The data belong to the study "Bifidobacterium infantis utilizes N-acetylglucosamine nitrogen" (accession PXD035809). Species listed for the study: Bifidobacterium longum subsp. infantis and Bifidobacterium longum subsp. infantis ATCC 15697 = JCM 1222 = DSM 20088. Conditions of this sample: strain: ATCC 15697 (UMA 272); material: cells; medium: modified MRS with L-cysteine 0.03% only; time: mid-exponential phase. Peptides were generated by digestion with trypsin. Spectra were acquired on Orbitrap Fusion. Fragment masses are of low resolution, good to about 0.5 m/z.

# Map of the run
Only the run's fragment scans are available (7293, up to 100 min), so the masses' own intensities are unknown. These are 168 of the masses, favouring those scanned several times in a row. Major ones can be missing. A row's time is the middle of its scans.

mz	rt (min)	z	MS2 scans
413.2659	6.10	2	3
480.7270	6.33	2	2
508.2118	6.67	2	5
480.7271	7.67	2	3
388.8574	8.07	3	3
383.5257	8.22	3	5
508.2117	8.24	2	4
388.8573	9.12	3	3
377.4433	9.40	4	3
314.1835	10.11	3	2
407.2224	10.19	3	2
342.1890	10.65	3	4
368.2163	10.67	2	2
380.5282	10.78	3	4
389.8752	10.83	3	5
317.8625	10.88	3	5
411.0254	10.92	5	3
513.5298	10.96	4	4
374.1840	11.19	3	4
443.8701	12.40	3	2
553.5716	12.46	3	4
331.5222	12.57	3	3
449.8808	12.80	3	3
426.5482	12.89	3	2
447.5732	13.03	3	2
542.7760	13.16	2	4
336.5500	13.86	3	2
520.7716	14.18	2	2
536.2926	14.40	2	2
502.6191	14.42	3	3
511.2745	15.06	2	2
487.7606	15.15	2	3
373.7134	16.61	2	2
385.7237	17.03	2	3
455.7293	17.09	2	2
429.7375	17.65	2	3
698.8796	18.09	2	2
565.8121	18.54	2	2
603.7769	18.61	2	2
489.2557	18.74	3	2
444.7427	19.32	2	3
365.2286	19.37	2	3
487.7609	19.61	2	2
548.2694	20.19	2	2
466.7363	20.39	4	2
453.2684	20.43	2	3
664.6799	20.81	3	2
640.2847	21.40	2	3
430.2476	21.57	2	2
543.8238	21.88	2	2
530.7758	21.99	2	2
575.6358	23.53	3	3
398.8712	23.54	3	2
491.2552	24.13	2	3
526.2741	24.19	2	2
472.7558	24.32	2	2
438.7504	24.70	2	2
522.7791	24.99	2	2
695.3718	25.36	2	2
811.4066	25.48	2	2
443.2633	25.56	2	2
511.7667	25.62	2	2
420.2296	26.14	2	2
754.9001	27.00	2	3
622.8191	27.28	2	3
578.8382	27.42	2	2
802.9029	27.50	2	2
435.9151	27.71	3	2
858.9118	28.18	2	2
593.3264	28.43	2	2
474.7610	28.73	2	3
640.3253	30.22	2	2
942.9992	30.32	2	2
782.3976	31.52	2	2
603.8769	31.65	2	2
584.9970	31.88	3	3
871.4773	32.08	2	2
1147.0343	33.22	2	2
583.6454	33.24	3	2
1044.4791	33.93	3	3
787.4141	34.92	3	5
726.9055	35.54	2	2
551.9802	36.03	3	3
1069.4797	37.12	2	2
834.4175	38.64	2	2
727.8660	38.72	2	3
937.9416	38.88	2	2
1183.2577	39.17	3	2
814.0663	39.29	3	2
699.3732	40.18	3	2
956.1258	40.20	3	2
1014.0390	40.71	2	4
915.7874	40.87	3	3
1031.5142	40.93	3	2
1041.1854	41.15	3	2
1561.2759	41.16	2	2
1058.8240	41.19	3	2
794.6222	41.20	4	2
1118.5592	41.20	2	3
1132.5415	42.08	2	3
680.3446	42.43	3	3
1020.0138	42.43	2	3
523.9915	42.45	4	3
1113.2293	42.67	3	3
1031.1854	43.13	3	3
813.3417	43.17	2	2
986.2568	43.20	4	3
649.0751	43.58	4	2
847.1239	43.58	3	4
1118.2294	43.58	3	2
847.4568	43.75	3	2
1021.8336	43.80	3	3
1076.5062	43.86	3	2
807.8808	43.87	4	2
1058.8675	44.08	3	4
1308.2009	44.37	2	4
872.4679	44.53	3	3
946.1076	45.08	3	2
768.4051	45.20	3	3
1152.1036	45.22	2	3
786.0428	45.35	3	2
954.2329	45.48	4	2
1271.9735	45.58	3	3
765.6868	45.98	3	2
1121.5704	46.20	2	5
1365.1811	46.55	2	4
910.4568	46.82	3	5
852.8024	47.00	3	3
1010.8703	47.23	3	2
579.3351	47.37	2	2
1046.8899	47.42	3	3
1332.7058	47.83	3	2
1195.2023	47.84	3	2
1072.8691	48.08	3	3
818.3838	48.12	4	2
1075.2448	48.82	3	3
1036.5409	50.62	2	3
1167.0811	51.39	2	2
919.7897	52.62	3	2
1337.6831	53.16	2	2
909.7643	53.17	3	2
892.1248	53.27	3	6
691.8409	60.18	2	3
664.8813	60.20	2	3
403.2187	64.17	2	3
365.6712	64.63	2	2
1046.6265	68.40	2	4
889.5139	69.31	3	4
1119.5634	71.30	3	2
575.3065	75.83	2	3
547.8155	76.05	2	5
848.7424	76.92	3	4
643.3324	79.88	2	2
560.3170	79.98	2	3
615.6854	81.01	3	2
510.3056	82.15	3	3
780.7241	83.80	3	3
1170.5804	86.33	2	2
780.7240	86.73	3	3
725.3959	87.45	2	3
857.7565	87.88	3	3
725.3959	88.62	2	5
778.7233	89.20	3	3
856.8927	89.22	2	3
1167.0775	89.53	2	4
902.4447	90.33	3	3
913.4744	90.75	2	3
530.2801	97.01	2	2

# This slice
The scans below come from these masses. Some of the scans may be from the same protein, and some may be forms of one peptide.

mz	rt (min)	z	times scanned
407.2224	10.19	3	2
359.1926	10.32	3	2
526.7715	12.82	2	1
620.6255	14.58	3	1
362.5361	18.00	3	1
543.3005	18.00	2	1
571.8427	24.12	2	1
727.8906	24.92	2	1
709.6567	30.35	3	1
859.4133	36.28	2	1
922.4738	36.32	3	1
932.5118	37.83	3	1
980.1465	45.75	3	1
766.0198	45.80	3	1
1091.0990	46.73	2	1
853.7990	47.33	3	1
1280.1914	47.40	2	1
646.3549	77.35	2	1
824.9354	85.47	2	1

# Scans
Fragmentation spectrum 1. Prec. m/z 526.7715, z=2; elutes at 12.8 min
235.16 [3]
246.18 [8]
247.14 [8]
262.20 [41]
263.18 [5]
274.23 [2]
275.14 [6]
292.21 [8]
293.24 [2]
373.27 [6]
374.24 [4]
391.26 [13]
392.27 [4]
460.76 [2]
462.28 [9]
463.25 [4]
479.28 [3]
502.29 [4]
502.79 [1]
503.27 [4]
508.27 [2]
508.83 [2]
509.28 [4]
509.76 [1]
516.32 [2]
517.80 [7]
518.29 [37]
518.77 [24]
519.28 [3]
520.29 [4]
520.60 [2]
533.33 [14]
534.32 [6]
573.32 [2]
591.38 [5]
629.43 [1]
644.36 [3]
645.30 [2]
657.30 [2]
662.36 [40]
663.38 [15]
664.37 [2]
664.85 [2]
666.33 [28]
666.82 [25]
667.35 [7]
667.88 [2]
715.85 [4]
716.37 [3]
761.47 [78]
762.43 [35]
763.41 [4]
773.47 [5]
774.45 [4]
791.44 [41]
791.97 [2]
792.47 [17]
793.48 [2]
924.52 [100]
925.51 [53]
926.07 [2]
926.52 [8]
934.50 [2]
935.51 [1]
Marked peaks:
262.20 y2
462.28 y4
533.33 y5
662.36 y6
761.47 y7
924.52 y8
292.21 b2
520.29 b4
591.38 b5
791.44 b7
275.14 b2-NH3
502.29 b4-H2O
773.47 b7-H2O
391.26 y3 or b3
517.80 p-H2O++
534.32 y5 iso1
663.38 y6 iso1
762.43 y7 iso1
925.51 y8 iso1
Peptide candidates:
  KYVEAAESR	0.99

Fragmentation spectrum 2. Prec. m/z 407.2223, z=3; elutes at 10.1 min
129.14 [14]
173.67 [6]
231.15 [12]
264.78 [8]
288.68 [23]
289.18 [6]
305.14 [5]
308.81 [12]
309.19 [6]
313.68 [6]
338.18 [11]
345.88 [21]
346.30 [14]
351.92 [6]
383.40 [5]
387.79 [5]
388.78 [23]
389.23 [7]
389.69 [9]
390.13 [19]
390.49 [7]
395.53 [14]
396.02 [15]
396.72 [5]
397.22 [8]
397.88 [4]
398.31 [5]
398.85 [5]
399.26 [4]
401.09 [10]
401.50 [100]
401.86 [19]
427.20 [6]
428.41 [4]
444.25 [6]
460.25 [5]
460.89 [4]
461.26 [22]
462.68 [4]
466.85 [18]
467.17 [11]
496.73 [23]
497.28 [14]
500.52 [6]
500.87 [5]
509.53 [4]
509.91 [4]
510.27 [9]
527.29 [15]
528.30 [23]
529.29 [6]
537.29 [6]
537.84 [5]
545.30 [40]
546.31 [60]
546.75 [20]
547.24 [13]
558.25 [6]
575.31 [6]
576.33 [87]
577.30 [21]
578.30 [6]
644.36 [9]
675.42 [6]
Marked peaks:
346.30 y3
461.26 y4
231.15 y4++
576.33 y5
288.68 y5++
675.42 y6
338.18 y6++
388.78 y7++
496.73 y9++
546.31 y10++
545.30 b5
644.36 b6
129.14 y1-H2O
427.20 b4-NH3
527.29 b5-H2O
528.30 b10-H2O++ or b5-NH3
401.50 p-H2O+++
577.30 y5 iso1
Peptide candidates:
  KVSETVDDAKK	0.99

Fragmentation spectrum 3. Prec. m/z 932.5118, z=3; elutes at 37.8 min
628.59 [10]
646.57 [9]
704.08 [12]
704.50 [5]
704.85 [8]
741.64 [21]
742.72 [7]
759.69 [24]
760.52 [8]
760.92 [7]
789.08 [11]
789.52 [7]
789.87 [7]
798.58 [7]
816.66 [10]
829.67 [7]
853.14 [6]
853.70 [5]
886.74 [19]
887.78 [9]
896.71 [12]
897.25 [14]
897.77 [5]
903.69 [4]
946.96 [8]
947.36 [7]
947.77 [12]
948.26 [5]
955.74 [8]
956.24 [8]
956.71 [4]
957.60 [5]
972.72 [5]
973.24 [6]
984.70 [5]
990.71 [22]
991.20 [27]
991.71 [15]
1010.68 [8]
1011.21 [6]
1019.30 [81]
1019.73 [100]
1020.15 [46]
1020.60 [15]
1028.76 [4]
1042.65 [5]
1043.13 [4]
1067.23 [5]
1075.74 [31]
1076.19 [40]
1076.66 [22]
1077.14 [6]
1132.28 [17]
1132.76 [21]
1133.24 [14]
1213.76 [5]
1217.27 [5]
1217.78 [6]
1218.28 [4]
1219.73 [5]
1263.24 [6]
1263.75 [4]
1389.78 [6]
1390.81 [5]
Marked peaks:
829.67 y7
886.74 y8
957.60 y9
1028.76 y10
704.08 y13++
789.08 y15++
853.14 y16++
896.71 y17++
990.71 y19++
1019.30 y20++
1075.74 y21++
1132.28 y22++
646.57 b7
759.69 b8
816.66 b9
903.69 b10
1219.73 b13
955.74 b20++
628.59 b7-H2O
741.64 b8-H2O
798.58 b9-H2O
742.72 b8-H2O iso1
887.78 y8 iso1
Peptide candidates:
  GGFTGLLLGSTSQGLLQHAAGPVYVVPR	0.99

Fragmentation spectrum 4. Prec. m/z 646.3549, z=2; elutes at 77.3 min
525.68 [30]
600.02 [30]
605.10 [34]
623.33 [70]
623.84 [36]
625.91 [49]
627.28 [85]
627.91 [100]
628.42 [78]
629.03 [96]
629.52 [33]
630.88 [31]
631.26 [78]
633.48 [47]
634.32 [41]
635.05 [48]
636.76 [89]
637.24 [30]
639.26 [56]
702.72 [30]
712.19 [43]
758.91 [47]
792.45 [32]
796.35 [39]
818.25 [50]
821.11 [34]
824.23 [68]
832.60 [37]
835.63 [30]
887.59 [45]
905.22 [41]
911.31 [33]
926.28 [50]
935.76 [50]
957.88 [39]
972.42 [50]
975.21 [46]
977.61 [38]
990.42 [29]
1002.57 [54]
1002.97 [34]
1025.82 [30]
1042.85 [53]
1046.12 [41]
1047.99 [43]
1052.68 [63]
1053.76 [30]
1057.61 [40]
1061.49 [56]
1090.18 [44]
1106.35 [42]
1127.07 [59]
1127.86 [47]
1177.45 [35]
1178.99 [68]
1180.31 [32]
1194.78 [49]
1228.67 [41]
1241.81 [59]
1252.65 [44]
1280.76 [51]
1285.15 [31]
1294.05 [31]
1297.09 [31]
Marked peaks: none
Peptide candidates: unassigned

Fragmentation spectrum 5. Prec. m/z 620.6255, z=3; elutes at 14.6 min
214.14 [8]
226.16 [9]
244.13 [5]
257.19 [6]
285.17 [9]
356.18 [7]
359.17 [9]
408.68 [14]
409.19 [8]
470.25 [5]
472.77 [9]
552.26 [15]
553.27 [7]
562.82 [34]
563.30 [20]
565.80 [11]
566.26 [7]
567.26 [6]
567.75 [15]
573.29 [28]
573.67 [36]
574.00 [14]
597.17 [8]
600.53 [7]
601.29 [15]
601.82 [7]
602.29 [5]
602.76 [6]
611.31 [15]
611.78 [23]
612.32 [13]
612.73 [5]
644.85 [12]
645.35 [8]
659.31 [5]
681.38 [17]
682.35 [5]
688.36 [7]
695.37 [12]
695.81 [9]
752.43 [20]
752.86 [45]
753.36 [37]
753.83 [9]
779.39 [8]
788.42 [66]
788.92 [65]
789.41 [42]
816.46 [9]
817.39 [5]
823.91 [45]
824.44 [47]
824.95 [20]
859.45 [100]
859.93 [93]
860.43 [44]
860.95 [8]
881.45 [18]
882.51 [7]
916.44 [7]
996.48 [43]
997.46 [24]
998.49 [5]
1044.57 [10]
Marked peaks:
816.46 y8
408.68 y8++
472.77 y9++
565.80 y11++
601.29 y12++
644.85 y13++
695.37 y14++
752.86 y15++
788.42 y16++
823.91 y17++
859.45 y18++
573.67 y18+++
597.17 y19+++
214.14 b3
285.17 b4
356.18 b5
659.31 b8
916.44 b11
1044.57 b12
779.39 y16-H2O++
257.19 a4
817.39 y8 iso1
Peptide candidates:
  AAAAADTSAADKPADEGKAE	0.99

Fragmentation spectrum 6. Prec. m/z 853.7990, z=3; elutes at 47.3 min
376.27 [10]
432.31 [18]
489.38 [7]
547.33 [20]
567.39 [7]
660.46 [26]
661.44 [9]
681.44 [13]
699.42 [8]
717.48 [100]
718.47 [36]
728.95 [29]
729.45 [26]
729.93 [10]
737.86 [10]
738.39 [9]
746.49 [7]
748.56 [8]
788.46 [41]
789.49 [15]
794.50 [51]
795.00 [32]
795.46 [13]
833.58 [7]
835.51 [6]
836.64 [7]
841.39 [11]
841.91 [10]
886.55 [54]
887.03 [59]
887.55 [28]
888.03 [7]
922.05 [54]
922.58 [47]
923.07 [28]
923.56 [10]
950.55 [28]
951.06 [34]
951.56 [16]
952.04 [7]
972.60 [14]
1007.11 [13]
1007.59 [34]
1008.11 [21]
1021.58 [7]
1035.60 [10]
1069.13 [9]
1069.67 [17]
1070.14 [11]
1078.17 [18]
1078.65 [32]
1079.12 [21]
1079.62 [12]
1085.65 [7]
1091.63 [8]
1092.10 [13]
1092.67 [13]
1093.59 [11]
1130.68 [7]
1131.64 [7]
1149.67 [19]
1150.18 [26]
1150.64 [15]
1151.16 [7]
Marked peaks:
432.31 y4
547.33 y5
660.46 y6
717.48 y7
788.46 y8
972.60 y10
1085.65 y11
1130.68 y22++
567.39 b6
681.44 b7
737.86 b14++
794.50 b15++
886.55 b17++
922.05 b18++
950.55 b19++
1007.11 b20++
1149.67 b23++
699.42 y7-H2O
728.95 b14-H2O++
661.44 y6 iso1
718.47 y7 iso1
789.49 y8 iso1
Peptide candidates:
  ALDPVANPYLAYSVLLAAGLDGIDK	0.90

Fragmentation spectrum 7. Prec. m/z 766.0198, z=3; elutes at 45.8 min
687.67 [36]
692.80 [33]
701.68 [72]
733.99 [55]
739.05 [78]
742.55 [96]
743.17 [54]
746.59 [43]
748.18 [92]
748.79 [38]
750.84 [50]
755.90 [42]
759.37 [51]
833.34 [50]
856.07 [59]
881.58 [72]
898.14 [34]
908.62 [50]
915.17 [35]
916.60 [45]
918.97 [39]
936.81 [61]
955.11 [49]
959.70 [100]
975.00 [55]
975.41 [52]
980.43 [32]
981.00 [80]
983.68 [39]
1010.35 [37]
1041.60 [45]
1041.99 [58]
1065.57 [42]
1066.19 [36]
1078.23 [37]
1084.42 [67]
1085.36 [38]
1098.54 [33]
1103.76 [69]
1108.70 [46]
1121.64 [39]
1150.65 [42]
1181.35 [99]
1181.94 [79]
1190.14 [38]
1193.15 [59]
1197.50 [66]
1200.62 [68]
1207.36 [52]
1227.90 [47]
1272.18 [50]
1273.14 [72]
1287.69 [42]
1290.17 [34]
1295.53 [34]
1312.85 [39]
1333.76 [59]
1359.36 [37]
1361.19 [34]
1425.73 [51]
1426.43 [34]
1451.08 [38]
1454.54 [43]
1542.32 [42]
Marked peaks: none
Peptide candidates: unidentified

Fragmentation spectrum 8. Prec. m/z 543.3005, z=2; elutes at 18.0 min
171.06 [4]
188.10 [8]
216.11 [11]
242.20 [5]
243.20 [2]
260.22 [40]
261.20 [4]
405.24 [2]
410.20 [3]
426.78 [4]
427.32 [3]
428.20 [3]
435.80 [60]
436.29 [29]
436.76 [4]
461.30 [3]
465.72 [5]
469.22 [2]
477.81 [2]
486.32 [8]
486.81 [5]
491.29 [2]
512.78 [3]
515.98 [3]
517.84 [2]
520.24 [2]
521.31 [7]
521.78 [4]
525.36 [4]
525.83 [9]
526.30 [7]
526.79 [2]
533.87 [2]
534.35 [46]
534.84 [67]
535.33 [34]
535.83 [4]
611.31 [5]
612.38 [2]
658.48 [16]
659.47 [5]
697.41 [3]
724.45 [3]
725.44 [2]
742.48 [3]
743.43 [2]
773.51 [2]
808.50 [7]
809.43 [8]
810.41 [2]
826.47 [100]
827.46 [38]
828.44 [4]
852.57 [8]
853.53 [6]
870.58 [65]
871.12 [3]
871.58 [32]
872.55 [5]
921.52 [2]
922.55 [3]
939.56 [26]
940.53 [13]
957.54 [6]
Marked peaks:
260.22 y2
658.48 y5
773.51 y6
870.58 y7
435.80 y7++
486.32 y8++
216.11 b2
697.41 b6
826.47 b7
939.56 b8
242.20 y2-H2O
852.57 y7-H2O
410.20 b4-H2O
808.50 b7-H2O
809.43 b7-NH3
921.52 b8-H2O
922.55 b8-NH3
188.10 a2
534.35 p-H2O++
659.47 y5 iso1
810.41 b7-NH3 iso1
827.46 b7 iso1
940.53 b8 iso1
Peptide candidates:
  NTPDRLELK	0.99

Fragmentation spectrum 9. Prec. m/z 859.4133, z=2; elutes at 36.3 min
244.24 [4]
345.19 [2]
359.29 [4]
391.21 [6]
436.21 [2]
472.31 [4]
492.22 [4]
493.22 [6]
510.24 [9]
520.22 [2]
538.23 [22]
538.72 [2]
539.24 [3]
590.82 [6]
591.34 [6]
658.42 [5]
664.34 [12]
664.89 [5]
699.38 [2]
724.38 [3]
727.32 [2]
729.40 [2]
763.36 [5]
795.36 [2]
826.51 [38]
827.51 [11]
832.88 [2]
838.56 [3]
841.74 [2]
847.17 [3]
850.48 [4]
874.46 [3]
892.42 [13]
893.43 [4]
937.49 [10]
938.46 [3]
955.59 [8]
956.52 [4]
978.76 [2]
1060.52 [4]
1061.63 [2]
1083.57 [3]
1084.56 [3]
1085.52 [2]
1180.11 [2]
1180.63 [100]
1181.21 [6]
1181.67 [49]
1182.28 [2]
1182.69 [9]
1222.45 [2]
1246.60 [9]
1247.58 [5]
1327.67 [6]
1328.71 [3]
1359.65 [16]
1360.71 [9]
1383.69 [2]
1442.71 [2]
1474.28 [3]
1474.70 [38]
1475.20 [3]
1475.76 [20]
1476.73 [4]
Marked peaks:
244.24 y2
359.29 y3
472.31 y4
658.42 y5
729.40 y6
826.51 y7
955.59 y8
1083.57 y9
1180.63 y10
590.82 y10++
1327.67 y11
664.34 y11++
1442.71 y12
795.36 y13++
391.21 b4
538.23 b5
763.36 b7
892.42 b8
1060.52 b10
1246.60 b11
1359.65 b12
1474.70 b13
937.49 y8-H2O
520.22 b5-H2O
874.46 b8-H2O
510.24 a5
850.48 p-H2O++
827.51 y7 iso1
893.43 b8 iso1
956.52 y8 iso1
1061.63 b10 iso1
1247.58 b11 iso1
1328.71 y11 iso1
1360.71 b12 iso1
Peptide candidates:
  AGFDFPQEPAWIDPK	0.99

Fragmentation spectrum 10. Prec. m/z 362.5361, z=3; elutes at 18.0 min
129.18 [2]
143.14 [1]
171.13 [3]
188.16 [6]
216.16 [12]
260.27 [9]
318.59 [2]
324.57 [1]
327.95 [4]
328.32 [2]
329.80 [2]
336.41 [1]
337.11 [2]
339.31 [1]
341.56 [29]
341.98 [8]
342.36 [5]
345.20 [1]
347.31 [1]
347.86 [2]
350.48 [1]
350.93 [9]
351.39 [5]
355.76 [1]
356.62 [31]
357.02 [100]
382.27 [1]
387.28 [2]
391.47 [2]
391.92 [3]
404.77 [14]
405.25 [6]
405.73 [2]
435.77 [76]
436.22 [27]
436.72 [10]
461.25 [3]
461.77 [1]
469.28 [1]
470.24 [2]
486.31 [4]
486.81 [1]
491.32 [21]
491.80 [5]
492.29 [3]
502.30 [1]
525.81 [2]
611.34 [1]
The same neutral mass as scan 8, in a different charge state and at about the same time. The peaks in common include scan 8's b2, y2, y7++ and y8++.
Marked peaks:
260.27 y2
435.77 y7++
486.31 y8++
216.16 b2
470.24 b8++
404.77 b7-H2O++
461.25 b8-H2O++
188.16 a2
356.62 p-H2O+++
Peptide candidates:
  NTPDRLELK	0.99

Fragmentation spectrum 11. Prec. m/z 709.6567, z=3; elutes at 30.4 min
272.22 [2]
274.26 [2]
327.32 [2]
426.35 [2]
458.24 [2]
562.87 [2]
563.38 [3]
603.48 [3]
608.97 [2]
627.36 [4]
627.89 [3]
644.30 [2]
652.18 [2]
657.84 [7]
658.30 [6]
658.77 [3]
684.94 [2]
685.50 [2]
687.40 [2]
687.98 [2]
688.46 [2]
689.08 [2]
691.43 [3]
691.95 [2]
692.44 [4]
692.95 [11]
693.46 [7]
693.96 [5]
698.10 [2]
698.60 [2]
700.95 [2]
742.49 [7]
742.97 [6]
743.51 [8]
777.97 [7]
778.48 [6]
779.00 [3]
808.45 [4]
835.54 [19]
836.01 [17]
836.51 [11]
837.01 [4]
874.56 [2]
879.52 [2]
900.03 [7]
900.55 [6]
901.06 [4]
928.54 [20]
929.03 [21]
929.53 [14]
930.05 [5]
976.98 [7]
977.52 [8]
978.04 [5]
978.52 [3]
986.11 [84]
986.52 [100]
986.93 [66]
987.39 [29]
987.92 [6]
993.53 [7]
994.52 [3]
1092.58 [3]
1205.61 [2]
Marked peaks:
562.87 y9++
692.95 y11++
742.49 y12++
777.97 y13++
835.54 y14++
900.03 y15++
928.54 y16++
986.11 y17++
272.22 b3
644.30 b7
743.51 b8
691.43 b13++
Peptide candidates:
  GVDGEDAVMESYKDDLEVR	0.99

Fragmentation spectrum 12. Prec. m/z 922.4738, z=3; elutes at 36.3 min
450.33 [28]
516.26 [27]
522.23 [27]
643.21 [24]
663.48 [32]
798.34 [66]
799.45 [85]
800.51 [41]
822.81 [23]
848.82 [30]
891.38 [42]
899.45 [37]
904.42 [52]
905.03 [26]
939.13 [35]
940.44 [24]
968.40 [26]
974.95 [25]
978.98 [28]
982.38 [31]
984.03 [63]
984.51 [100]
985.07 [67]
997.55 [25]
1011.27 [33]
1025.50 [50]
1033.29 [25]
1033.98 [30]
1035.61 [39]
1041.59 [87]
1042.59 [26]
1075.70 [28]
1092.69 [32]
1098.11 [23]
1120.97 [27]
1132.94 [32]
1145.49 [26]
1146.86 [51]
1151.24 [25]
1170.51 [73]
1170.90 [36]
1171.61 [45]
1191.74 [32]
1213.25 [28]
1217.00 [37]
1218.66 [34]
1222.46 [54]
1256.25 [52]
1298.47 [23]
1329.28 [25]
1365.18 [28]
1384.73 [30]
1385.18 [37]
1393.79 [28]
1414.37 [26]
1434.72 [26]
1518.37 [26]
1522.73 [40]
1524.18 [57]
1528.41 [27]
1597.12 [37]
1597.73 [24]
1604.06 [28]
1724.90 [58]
Marked peaks:
1041.59 y9
984.03 y18++
1033.98 y19++
1218.66 y23++
643.21 b6
799.45 b8
1724.90 b17
1025.50 b20++
798.34 b16++ or y15++
1170.51 y10 or b11
800.51 b8 iso1
1042.59 y9 iso1
Peptide candidates:
  SLEEIAGVEEIPVSAAEPEVAQQIEK	0.60

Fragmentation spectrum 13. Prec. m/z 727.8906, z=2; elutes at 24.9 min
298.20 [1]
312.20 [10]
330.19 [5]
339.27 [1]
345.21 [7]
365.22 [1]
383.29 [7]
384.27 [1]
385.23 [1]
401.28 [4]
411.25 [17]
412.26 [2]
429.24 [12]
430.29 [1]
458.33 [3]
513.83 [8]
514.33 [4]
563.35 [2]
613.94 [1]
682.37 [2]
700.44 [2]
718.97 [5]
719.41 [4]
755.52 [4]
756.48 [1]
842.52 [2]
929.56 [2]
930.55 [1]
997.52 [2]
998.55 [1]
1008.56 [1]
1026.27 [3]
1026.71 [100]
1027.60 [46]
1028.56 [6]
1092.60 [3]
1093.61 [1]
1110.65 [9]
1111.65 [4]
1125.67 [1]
Marked peaks:
345.21 y3
458.33 y4
755.52 y7
1026.71 y10
513.83 y10++
330.19 b3
429.24 b4
700.44 b7
997.52 b10
1110.65 b11
312.20 b3-H2O
411.25 b4-H2O
1092.60 b11-H2O
401.28 a4
718.97 p-H2O++
430.29 b4 iso1
756.48 y7 iso1
998.55 b10 iso1
1027.60 y10 iso1
1093.61 b11-H2O iso1
1111.65 b11 iso1
Peptide candidates:
  LDTVPSSPAEIPTK	0.99

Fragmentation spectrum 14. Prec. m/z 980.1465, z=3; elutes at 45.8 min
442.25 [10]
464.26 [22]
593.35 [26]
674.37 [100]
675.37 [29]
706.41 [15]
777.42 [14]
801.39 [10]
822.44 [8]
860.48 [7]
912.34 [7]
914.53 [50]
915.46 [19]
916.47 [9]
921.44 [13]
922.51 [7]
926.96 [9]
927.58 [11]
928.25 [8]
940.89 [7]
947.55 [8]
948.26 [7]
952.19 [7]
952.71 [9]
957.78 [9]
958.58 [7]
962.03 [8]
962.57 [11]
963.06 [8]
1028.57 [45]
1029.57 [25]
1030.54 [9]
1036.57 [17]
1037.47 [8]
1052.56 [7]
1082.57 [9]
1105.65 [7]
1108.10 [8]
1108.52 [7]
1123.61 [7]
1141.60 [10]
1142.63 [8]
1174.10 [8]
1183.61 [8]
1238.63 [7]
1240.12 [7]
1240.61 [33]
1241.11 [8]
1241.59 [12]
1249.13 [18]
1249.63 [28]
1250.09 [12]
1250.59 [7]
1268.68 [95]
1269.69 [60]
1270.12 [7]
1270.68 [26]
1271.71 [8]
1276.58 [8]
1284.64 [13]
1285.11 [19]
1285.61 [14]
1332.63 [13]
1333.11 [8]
Marked peaks:
464.26 y4
593.35 y5
706.41 y6
777.42 y7
921.44 y9
1036.57 y10
1183.61 y11
1240.61 y12
1249.13 y24++
1284.64 y25++
442.25 b5
1052.56 b11
1123.61 b12
952.19 b19++
1240.12 y24-H2O++
1105.65 b12-H2O
1108.10 b23-H2O++
922.51 y9 iso1
1037.47 y10 iso1
Peptide candidates:
  SVAIAPAELEAAFEEGLGFDGSAIEGMTR	0.90

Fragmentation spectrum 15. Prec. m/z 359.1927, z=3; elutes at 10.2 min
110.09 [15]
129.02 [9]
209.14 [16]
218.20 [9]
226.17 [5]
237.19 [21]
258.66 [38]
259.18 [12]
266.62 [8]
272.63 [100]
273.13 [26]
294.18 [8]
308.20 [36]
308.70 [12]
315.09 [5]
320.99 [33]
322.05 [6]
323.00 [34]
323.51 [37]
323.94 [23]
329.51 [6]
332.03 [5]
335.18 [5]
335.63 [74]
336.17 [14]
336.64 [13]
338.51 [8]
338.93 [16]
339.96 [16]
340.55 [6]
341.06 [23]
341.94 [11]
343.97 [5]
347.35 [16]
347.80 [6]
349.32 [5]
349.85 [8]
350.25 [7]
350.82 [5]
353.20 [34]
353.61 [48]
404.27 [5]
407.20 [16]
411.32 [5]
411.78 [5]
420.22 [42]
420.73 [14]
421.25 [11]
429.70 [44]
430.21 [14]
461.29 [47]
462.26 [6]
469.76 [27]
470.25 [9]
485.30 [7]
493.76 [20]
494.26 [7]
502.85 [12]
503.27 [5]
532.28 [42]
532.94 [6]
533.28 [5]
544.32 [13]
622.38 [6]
Marked peaks:
218.20 y2
404.27 y4
461.29 y5
532.28 y6
266.62 y6++
335.63 y7++
420.22 y9++
469.76 y10++
237.19 b2
350.25 b3
407.20 b4
544.32 b5
272.63 b5++
308.20 b6++
429.70 b9++
493.76 b10++
209.14 a2
353.61 p-H2O+++
462.26 y5 iso1
Peptide candidates:
  HVLGHAGADKA	0.99

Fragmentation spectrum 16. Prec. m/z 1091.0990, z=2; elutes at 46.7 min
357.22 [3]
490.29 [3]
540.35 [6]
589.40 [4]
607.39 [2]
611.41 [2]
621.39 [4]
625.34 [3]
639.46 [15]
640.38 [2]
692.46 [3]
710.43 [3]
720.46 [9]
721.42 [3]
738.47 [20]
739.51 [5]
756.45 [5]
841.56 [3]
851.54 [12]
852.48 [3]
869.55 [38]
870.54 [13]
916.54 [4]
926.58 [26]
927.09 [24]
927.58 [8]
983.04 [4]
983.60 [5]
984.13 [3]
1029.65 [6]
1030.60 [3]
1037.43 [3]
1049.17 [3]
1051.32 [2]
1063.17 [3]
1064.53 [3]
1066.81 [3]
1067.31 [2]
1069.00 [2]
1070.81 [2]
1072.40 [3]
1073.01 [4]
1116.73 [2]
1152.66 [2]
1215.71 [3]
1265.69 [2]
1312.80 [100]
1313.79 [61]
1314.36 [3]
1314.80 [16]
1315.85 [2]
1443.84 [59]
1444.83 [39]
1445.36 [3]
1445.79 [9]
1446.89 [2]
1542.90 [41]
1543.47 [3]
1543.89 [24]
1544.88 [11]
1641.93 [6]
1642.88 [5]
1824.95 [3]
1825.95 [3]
Marked peaks:
357.22 y3
916.54 y8
1029.65 y9
1215.71 y11
1312.80 y12
1443.84 y13
1542.90 y14
1641.93 y15
926.58 y17++
983.04 y18++
540.35 b5
639.46 b6
738.47 b7
869.55 b8
1152.66 b11
1265.69 b12
1824.95 b17
621.39 b6-H2O
720.46 b7-H2O
851.54 b8-H2O
611.41 a6
710.43 a7
841.56 a8
640.38 b6 iso1
721.42 b7-H2O iso1
739.51 b7 iso1
870.54 b8 iso1
1030.60 y9 iso1
1313.79 y12 iso1
1444.83 y13 iso1
1642.88 y15 iso1
1825.95 b17 iso1
Peptide candidates:
  TDLPLVVMPSVLDAMIEPIK	0.99

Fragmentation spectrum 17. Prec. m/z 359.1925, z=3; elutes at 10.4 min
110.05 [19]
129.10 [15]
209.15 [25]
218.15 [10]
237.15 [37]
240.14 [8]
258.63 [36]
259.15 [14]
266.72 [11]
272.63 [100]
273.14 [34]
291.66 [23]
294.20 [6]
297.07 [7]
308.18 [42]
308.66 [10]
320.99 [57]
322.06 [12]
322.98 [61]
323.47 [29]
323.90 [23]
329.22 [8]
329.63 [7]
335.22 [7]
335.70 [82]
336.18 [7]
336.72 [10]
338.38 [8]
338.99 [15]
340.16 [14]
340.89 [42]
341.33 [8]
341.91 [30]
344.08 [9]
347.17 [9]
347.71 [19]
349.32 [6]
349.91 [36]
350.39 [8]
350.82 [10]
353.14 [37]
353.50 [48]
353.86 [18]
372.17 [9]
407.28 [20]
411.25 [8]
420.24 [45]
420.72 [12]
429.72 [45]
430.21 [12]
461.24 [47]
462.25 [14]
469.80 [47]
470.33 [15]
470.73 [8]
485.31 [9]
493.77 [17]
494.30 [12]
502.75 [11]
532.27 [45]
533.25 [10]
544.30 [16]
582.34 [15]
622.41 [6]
Same precursor as scan 15 and at about the same time. Shared peaks include scan 15's b10++, y2, y5, y6, y6++, y7++, y9++ and y10++.
Marked peaks:
218.15 y2
461.24 y5
532.27 y6
266.72 y6++
335.22 y7++
420.24 y9++
469.80 y10++
237.15 b2
407.28 b4
544.30 b5
272.63 b5++
308.18 b6++
372.17 b8++
429.72 b9++
493.77 b10++
209.15 a2
353.50 p-H2O+++
462.25 y5 iso1
533.25 y6 iso1
Peptide candidates:
  HVLGHAGADKA	0.99

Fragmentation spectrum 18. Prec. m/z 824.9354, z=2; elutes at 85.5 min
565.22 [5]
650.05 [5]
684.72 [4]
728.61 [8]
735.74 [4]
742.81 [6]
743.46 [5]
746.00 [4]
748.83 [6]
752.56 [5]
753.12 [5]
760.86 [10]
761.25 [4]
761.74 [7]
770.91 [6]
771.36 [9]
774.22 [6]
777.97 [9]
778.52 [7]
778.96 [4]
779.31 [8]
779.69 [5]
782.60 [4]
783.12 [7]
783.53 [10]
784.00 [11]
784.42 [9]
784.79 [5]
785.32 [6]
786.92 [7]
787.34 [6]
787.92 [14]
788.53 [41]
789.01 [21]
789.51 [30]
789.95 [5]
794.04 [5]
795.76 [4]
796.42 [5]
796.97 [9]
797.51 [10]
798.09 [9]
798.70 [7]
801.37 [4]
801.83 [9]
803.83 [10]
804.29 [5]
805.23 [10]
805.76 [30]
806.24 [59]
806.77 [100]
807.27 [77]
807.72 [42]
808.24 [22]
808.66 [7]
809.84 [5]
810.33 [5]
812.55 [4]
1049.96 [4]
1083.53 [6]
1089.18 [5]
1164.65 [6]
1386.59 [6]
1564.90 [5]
Marked peaks:
1083.53 y11
Peptide candidates:
  FRLC[+45.9877]EIGLAPGTGLR	0.25

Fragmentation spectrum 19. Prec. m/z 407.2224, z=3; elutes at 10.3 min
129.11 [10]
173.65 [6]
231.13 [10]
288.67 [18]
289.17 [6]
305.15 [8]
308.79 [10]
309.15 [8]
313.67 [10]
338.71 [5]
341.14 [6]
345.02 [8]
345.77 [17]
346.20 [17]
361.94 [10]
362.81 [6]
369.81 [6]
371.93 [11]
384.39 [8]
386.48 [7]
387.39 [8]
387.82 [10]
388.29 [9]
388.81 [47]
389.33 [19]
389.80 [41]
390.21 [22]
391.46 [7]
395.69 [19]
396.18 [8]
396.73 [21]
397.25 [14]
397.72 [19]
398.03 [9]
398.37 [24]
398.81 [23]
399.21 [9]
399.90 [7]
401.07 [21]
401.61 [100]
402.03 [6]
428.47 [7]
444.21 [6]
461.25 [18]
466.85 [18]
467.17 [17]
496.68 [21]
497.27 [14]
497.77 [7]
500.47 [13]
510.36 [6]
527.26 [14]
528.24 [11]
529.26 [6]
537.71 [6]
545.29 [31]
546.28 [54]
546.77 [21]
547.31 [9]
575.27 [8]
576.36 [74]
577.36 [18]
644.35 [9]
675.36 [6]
The same precursor as scan 2 and at about the same time. The peaks in common include scan 2's y4, y4++, y5, y5++, y6, y7++, y9++ and y10++.
Marked peaks:
346.20 y3
173.65 y3++
461.25 y4
231.13 y4++
576.36 y5
288.67 y5++
675.36 y6
388.81 y7++
496.68 y9++
546.28 y10++
545.29 b5
644.35 b6
129.11 y1-H2O
527.26 b5-H2O
313.67 b6-H2O++
577.36 y5 iso1
Peptide candidates:
  KVSETVDDAKK	0.99

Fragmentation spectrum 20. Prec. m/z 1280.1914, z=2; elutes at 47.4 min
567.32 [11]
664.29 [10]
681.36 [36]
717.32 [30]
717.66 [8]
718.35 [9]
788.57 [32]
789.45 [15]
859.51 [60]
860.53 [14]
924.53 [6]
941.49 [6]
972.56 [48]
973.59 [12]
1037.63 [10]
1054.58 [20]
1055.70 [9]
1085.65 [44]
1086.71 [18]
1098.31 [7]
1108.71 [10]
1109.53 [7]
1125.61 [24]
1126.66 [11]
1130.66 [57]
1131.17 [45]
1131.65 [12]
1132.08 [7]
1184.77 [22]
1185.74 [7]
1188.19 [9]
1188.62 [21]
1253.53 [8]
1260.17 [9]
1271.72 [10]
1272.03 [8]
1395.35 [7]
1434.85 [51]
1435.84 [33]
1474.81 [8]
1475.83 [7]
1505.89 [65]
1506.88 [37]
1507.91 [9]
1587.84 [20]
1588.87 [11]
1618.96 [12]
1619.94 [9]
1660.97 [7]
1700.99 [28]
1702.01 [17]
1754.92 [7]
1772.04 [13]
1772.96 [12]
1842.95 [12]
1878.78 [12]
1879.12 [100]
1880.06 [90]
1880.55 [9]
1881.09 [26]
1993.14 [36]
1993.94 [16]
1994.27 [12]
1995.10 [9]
Same neutral mass as scan 6, in a different charge state and at about the same time. Shared peaks include that scan's b6, b7, y7, y8, y10, y11 and y22++.
Marked peaks:
717.32 y7
788.57 y8
859.51 y9
972.56 y10
1085.65 y11
1184.77 y12
1434.85 y14
1505.89 y15
1618.96 y16
1879.12 y18
1993.14 y19
1130.66 y22++
1188.19 y23++
567.32 b6
681.36 b7
941.49 b9
1054.58 b10
1125.61 b11
1474.81 b14
1587.84 b15
1700.99 b16
1772.04 b17
1842.95 b18
664.29 b7-NH3
924.53 b9-NH3
1037.63 b10-NH3
1108.71 b11-NH3
1754.92 b17-NH3
789.45 y8 iso1
860.53 y9 iso1
973.59 y10 iso1
1055.70 b10 iso1
1086.71 y11 iso1
1109.53 b11-NH3 iso1
1126.66 b11 iso1
1185.74 y12 iso1
1435.84 y14 iso1
1475.83 b14 iso1
1506.88 y15 iso1
1588.87 b15 iso1
1619.94 y16 iso1
1702.01 b16 iso1
1772.96 b17 iso1
1880.06 y18 iso1
1993.94 y19 iso1
Peptide candidates:
  ALDPVANPYLAYSVLLAAGLDGIDK	0.99

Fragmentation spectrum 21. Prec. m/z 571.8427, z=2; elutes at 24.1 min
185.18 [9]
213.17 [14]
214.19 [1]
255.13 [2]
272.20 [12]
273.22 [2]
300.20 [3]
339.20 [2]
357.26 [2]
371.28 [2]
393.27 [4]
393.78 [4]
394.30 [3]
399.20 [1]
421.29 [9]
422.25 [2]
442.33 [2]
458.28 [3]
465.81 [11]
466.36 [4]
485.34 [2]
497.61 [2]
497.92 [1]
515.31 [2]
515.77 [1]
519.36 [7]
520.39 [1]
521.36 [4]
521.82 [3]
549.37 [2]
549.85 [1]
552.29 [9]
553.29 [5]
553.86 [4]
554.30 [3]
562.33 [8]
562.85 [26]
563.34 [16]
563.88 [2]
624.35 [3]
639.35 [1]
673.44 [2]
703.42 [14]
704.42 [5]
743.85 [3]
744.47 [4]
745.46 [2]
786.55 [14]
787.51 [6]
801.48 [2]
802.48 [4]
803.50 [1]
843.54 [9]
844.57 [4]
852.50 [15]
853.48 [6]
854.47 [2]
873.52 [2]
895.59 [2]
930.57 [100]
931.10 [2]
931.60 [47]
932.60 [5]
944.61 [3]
Marked peaks:
519.36 y5
786.55 y8
393.78 y8++
843.54 y9
930.57 y10
465.81 y10++
515.31 y11++
213.17 b2
300.20 b3
357.26 b4
624.35 b7
895.59 b10
339.20 b4-H2O
185.18 a2
272.20 a3
562.85 p-H2O++
520.39 y5 iso1
787.51 y8 iso1
844.57 y9 iso1
Peptide candidates:
  IVSGPAVSALTK	0.99

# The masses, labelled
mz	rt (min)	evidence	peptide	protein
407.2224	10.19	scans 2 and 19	KVSETVDDAKK	Poly(Hydroxyalcanoate) granule associated protein (Phasin) (B7GTR8)
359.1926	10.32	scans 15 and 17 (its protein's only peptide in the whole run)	HVLGHAGADKA	Peptidase M22, glycoprotease (B7GQN3) (rests on one peptide)
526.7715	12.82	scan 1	KYVEAAESR	UspA domain protein (B7GUQ9)
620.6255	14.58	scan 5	AAAAADTSAADKPADEGKAE	Poly(Hydroxyalcanoate) granule associated protein (Phasin) (B7GTR8)
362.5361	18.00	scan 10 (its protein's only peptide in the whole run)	NTPDRLELK	rpmG (rests on one peptide)
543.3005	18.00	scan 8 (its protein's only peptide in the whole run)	NTPDRLELK	rpmG (rests on one peptide)
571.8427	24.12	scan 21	IVSGPAVSALTK	UspA domain protein (B7GUQ9)
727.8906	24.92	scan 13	LDTVPSSPAEIPTK	UspA domain protein (B7GUQ9)
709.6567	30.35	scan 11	GVDGEDAVMESYKDDLEVR	UspA domain protein (B7GUQ9)
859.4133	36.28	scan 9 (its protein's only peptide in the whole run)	AGFDFPQEPAWIDPK	Narrowly conserved hypothetical transmembrane protein (B7GTQ7) (rests on one peptide)
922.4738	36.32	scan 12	SLEEIAGVEEIPVSAAEPEVAQQIEK (uncertain)	UspA domain protein (B7GUQ9), if the peptide is right
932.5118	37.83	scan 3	GGFTGLLLGSTSQGLLQHAAGPVYVVPR	UspA domain protein (B7GUQ9)
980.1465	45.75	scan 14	SVAIAPAELEAAFEEGLGFDGSAIEGMTR	Glutamine synthetase, type I (B7GQ52)
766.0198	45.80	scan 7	unknown	-
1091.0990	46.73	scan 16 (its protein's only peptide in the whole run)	TDLPLVVMPSVLDAMIEPIK	D-isomer specific 2-hydroxyacid dehydrogenase, NAD-binding (B7GNF2) (rests on one peptide)
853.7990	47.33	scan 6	ALDPVANPYLAYSVLLAAGLDGIDK	Glutamine synthetase, type I (B7GQ52)
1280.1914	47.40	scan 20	ALDPVANPYLAYSVLLAAGLDGIDK	Glutamine synthetase, type I (B7GQ52)
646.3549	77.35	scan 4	unknown	-
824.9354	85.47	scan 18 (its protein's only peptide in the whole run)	FRLC[+45.9877]EIGLAPGTGLR (only a guess)	Ferrous iron transport protein A (A0A7D4XXW2), if the peptide is right (rests on one peptide)

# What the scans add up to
- Scans 1, 3, 11, 13 and 21: 5 peptides of UspA domain protein (Blon_2144, B7GUQ9). These scans cover residues 200-218, 235-246 and 262-312 of its 345 residues. Scan 12 may belong here too.
- Scans 2, 5 and 19: 2 peptides of Poly(Hydroxyalcanoate) granule associated protein (Phasin) (Blon_0230, B7GTR8). These scans cover residues 57-67 and 76-95 of its 95 residues.
- Scans 6, 14 and 20: 2 peptides of Glutamine synthetase, type I (Blon_0830, B7GQ52). These scans cover residues 33-61 and 337-361 of its 445 residues.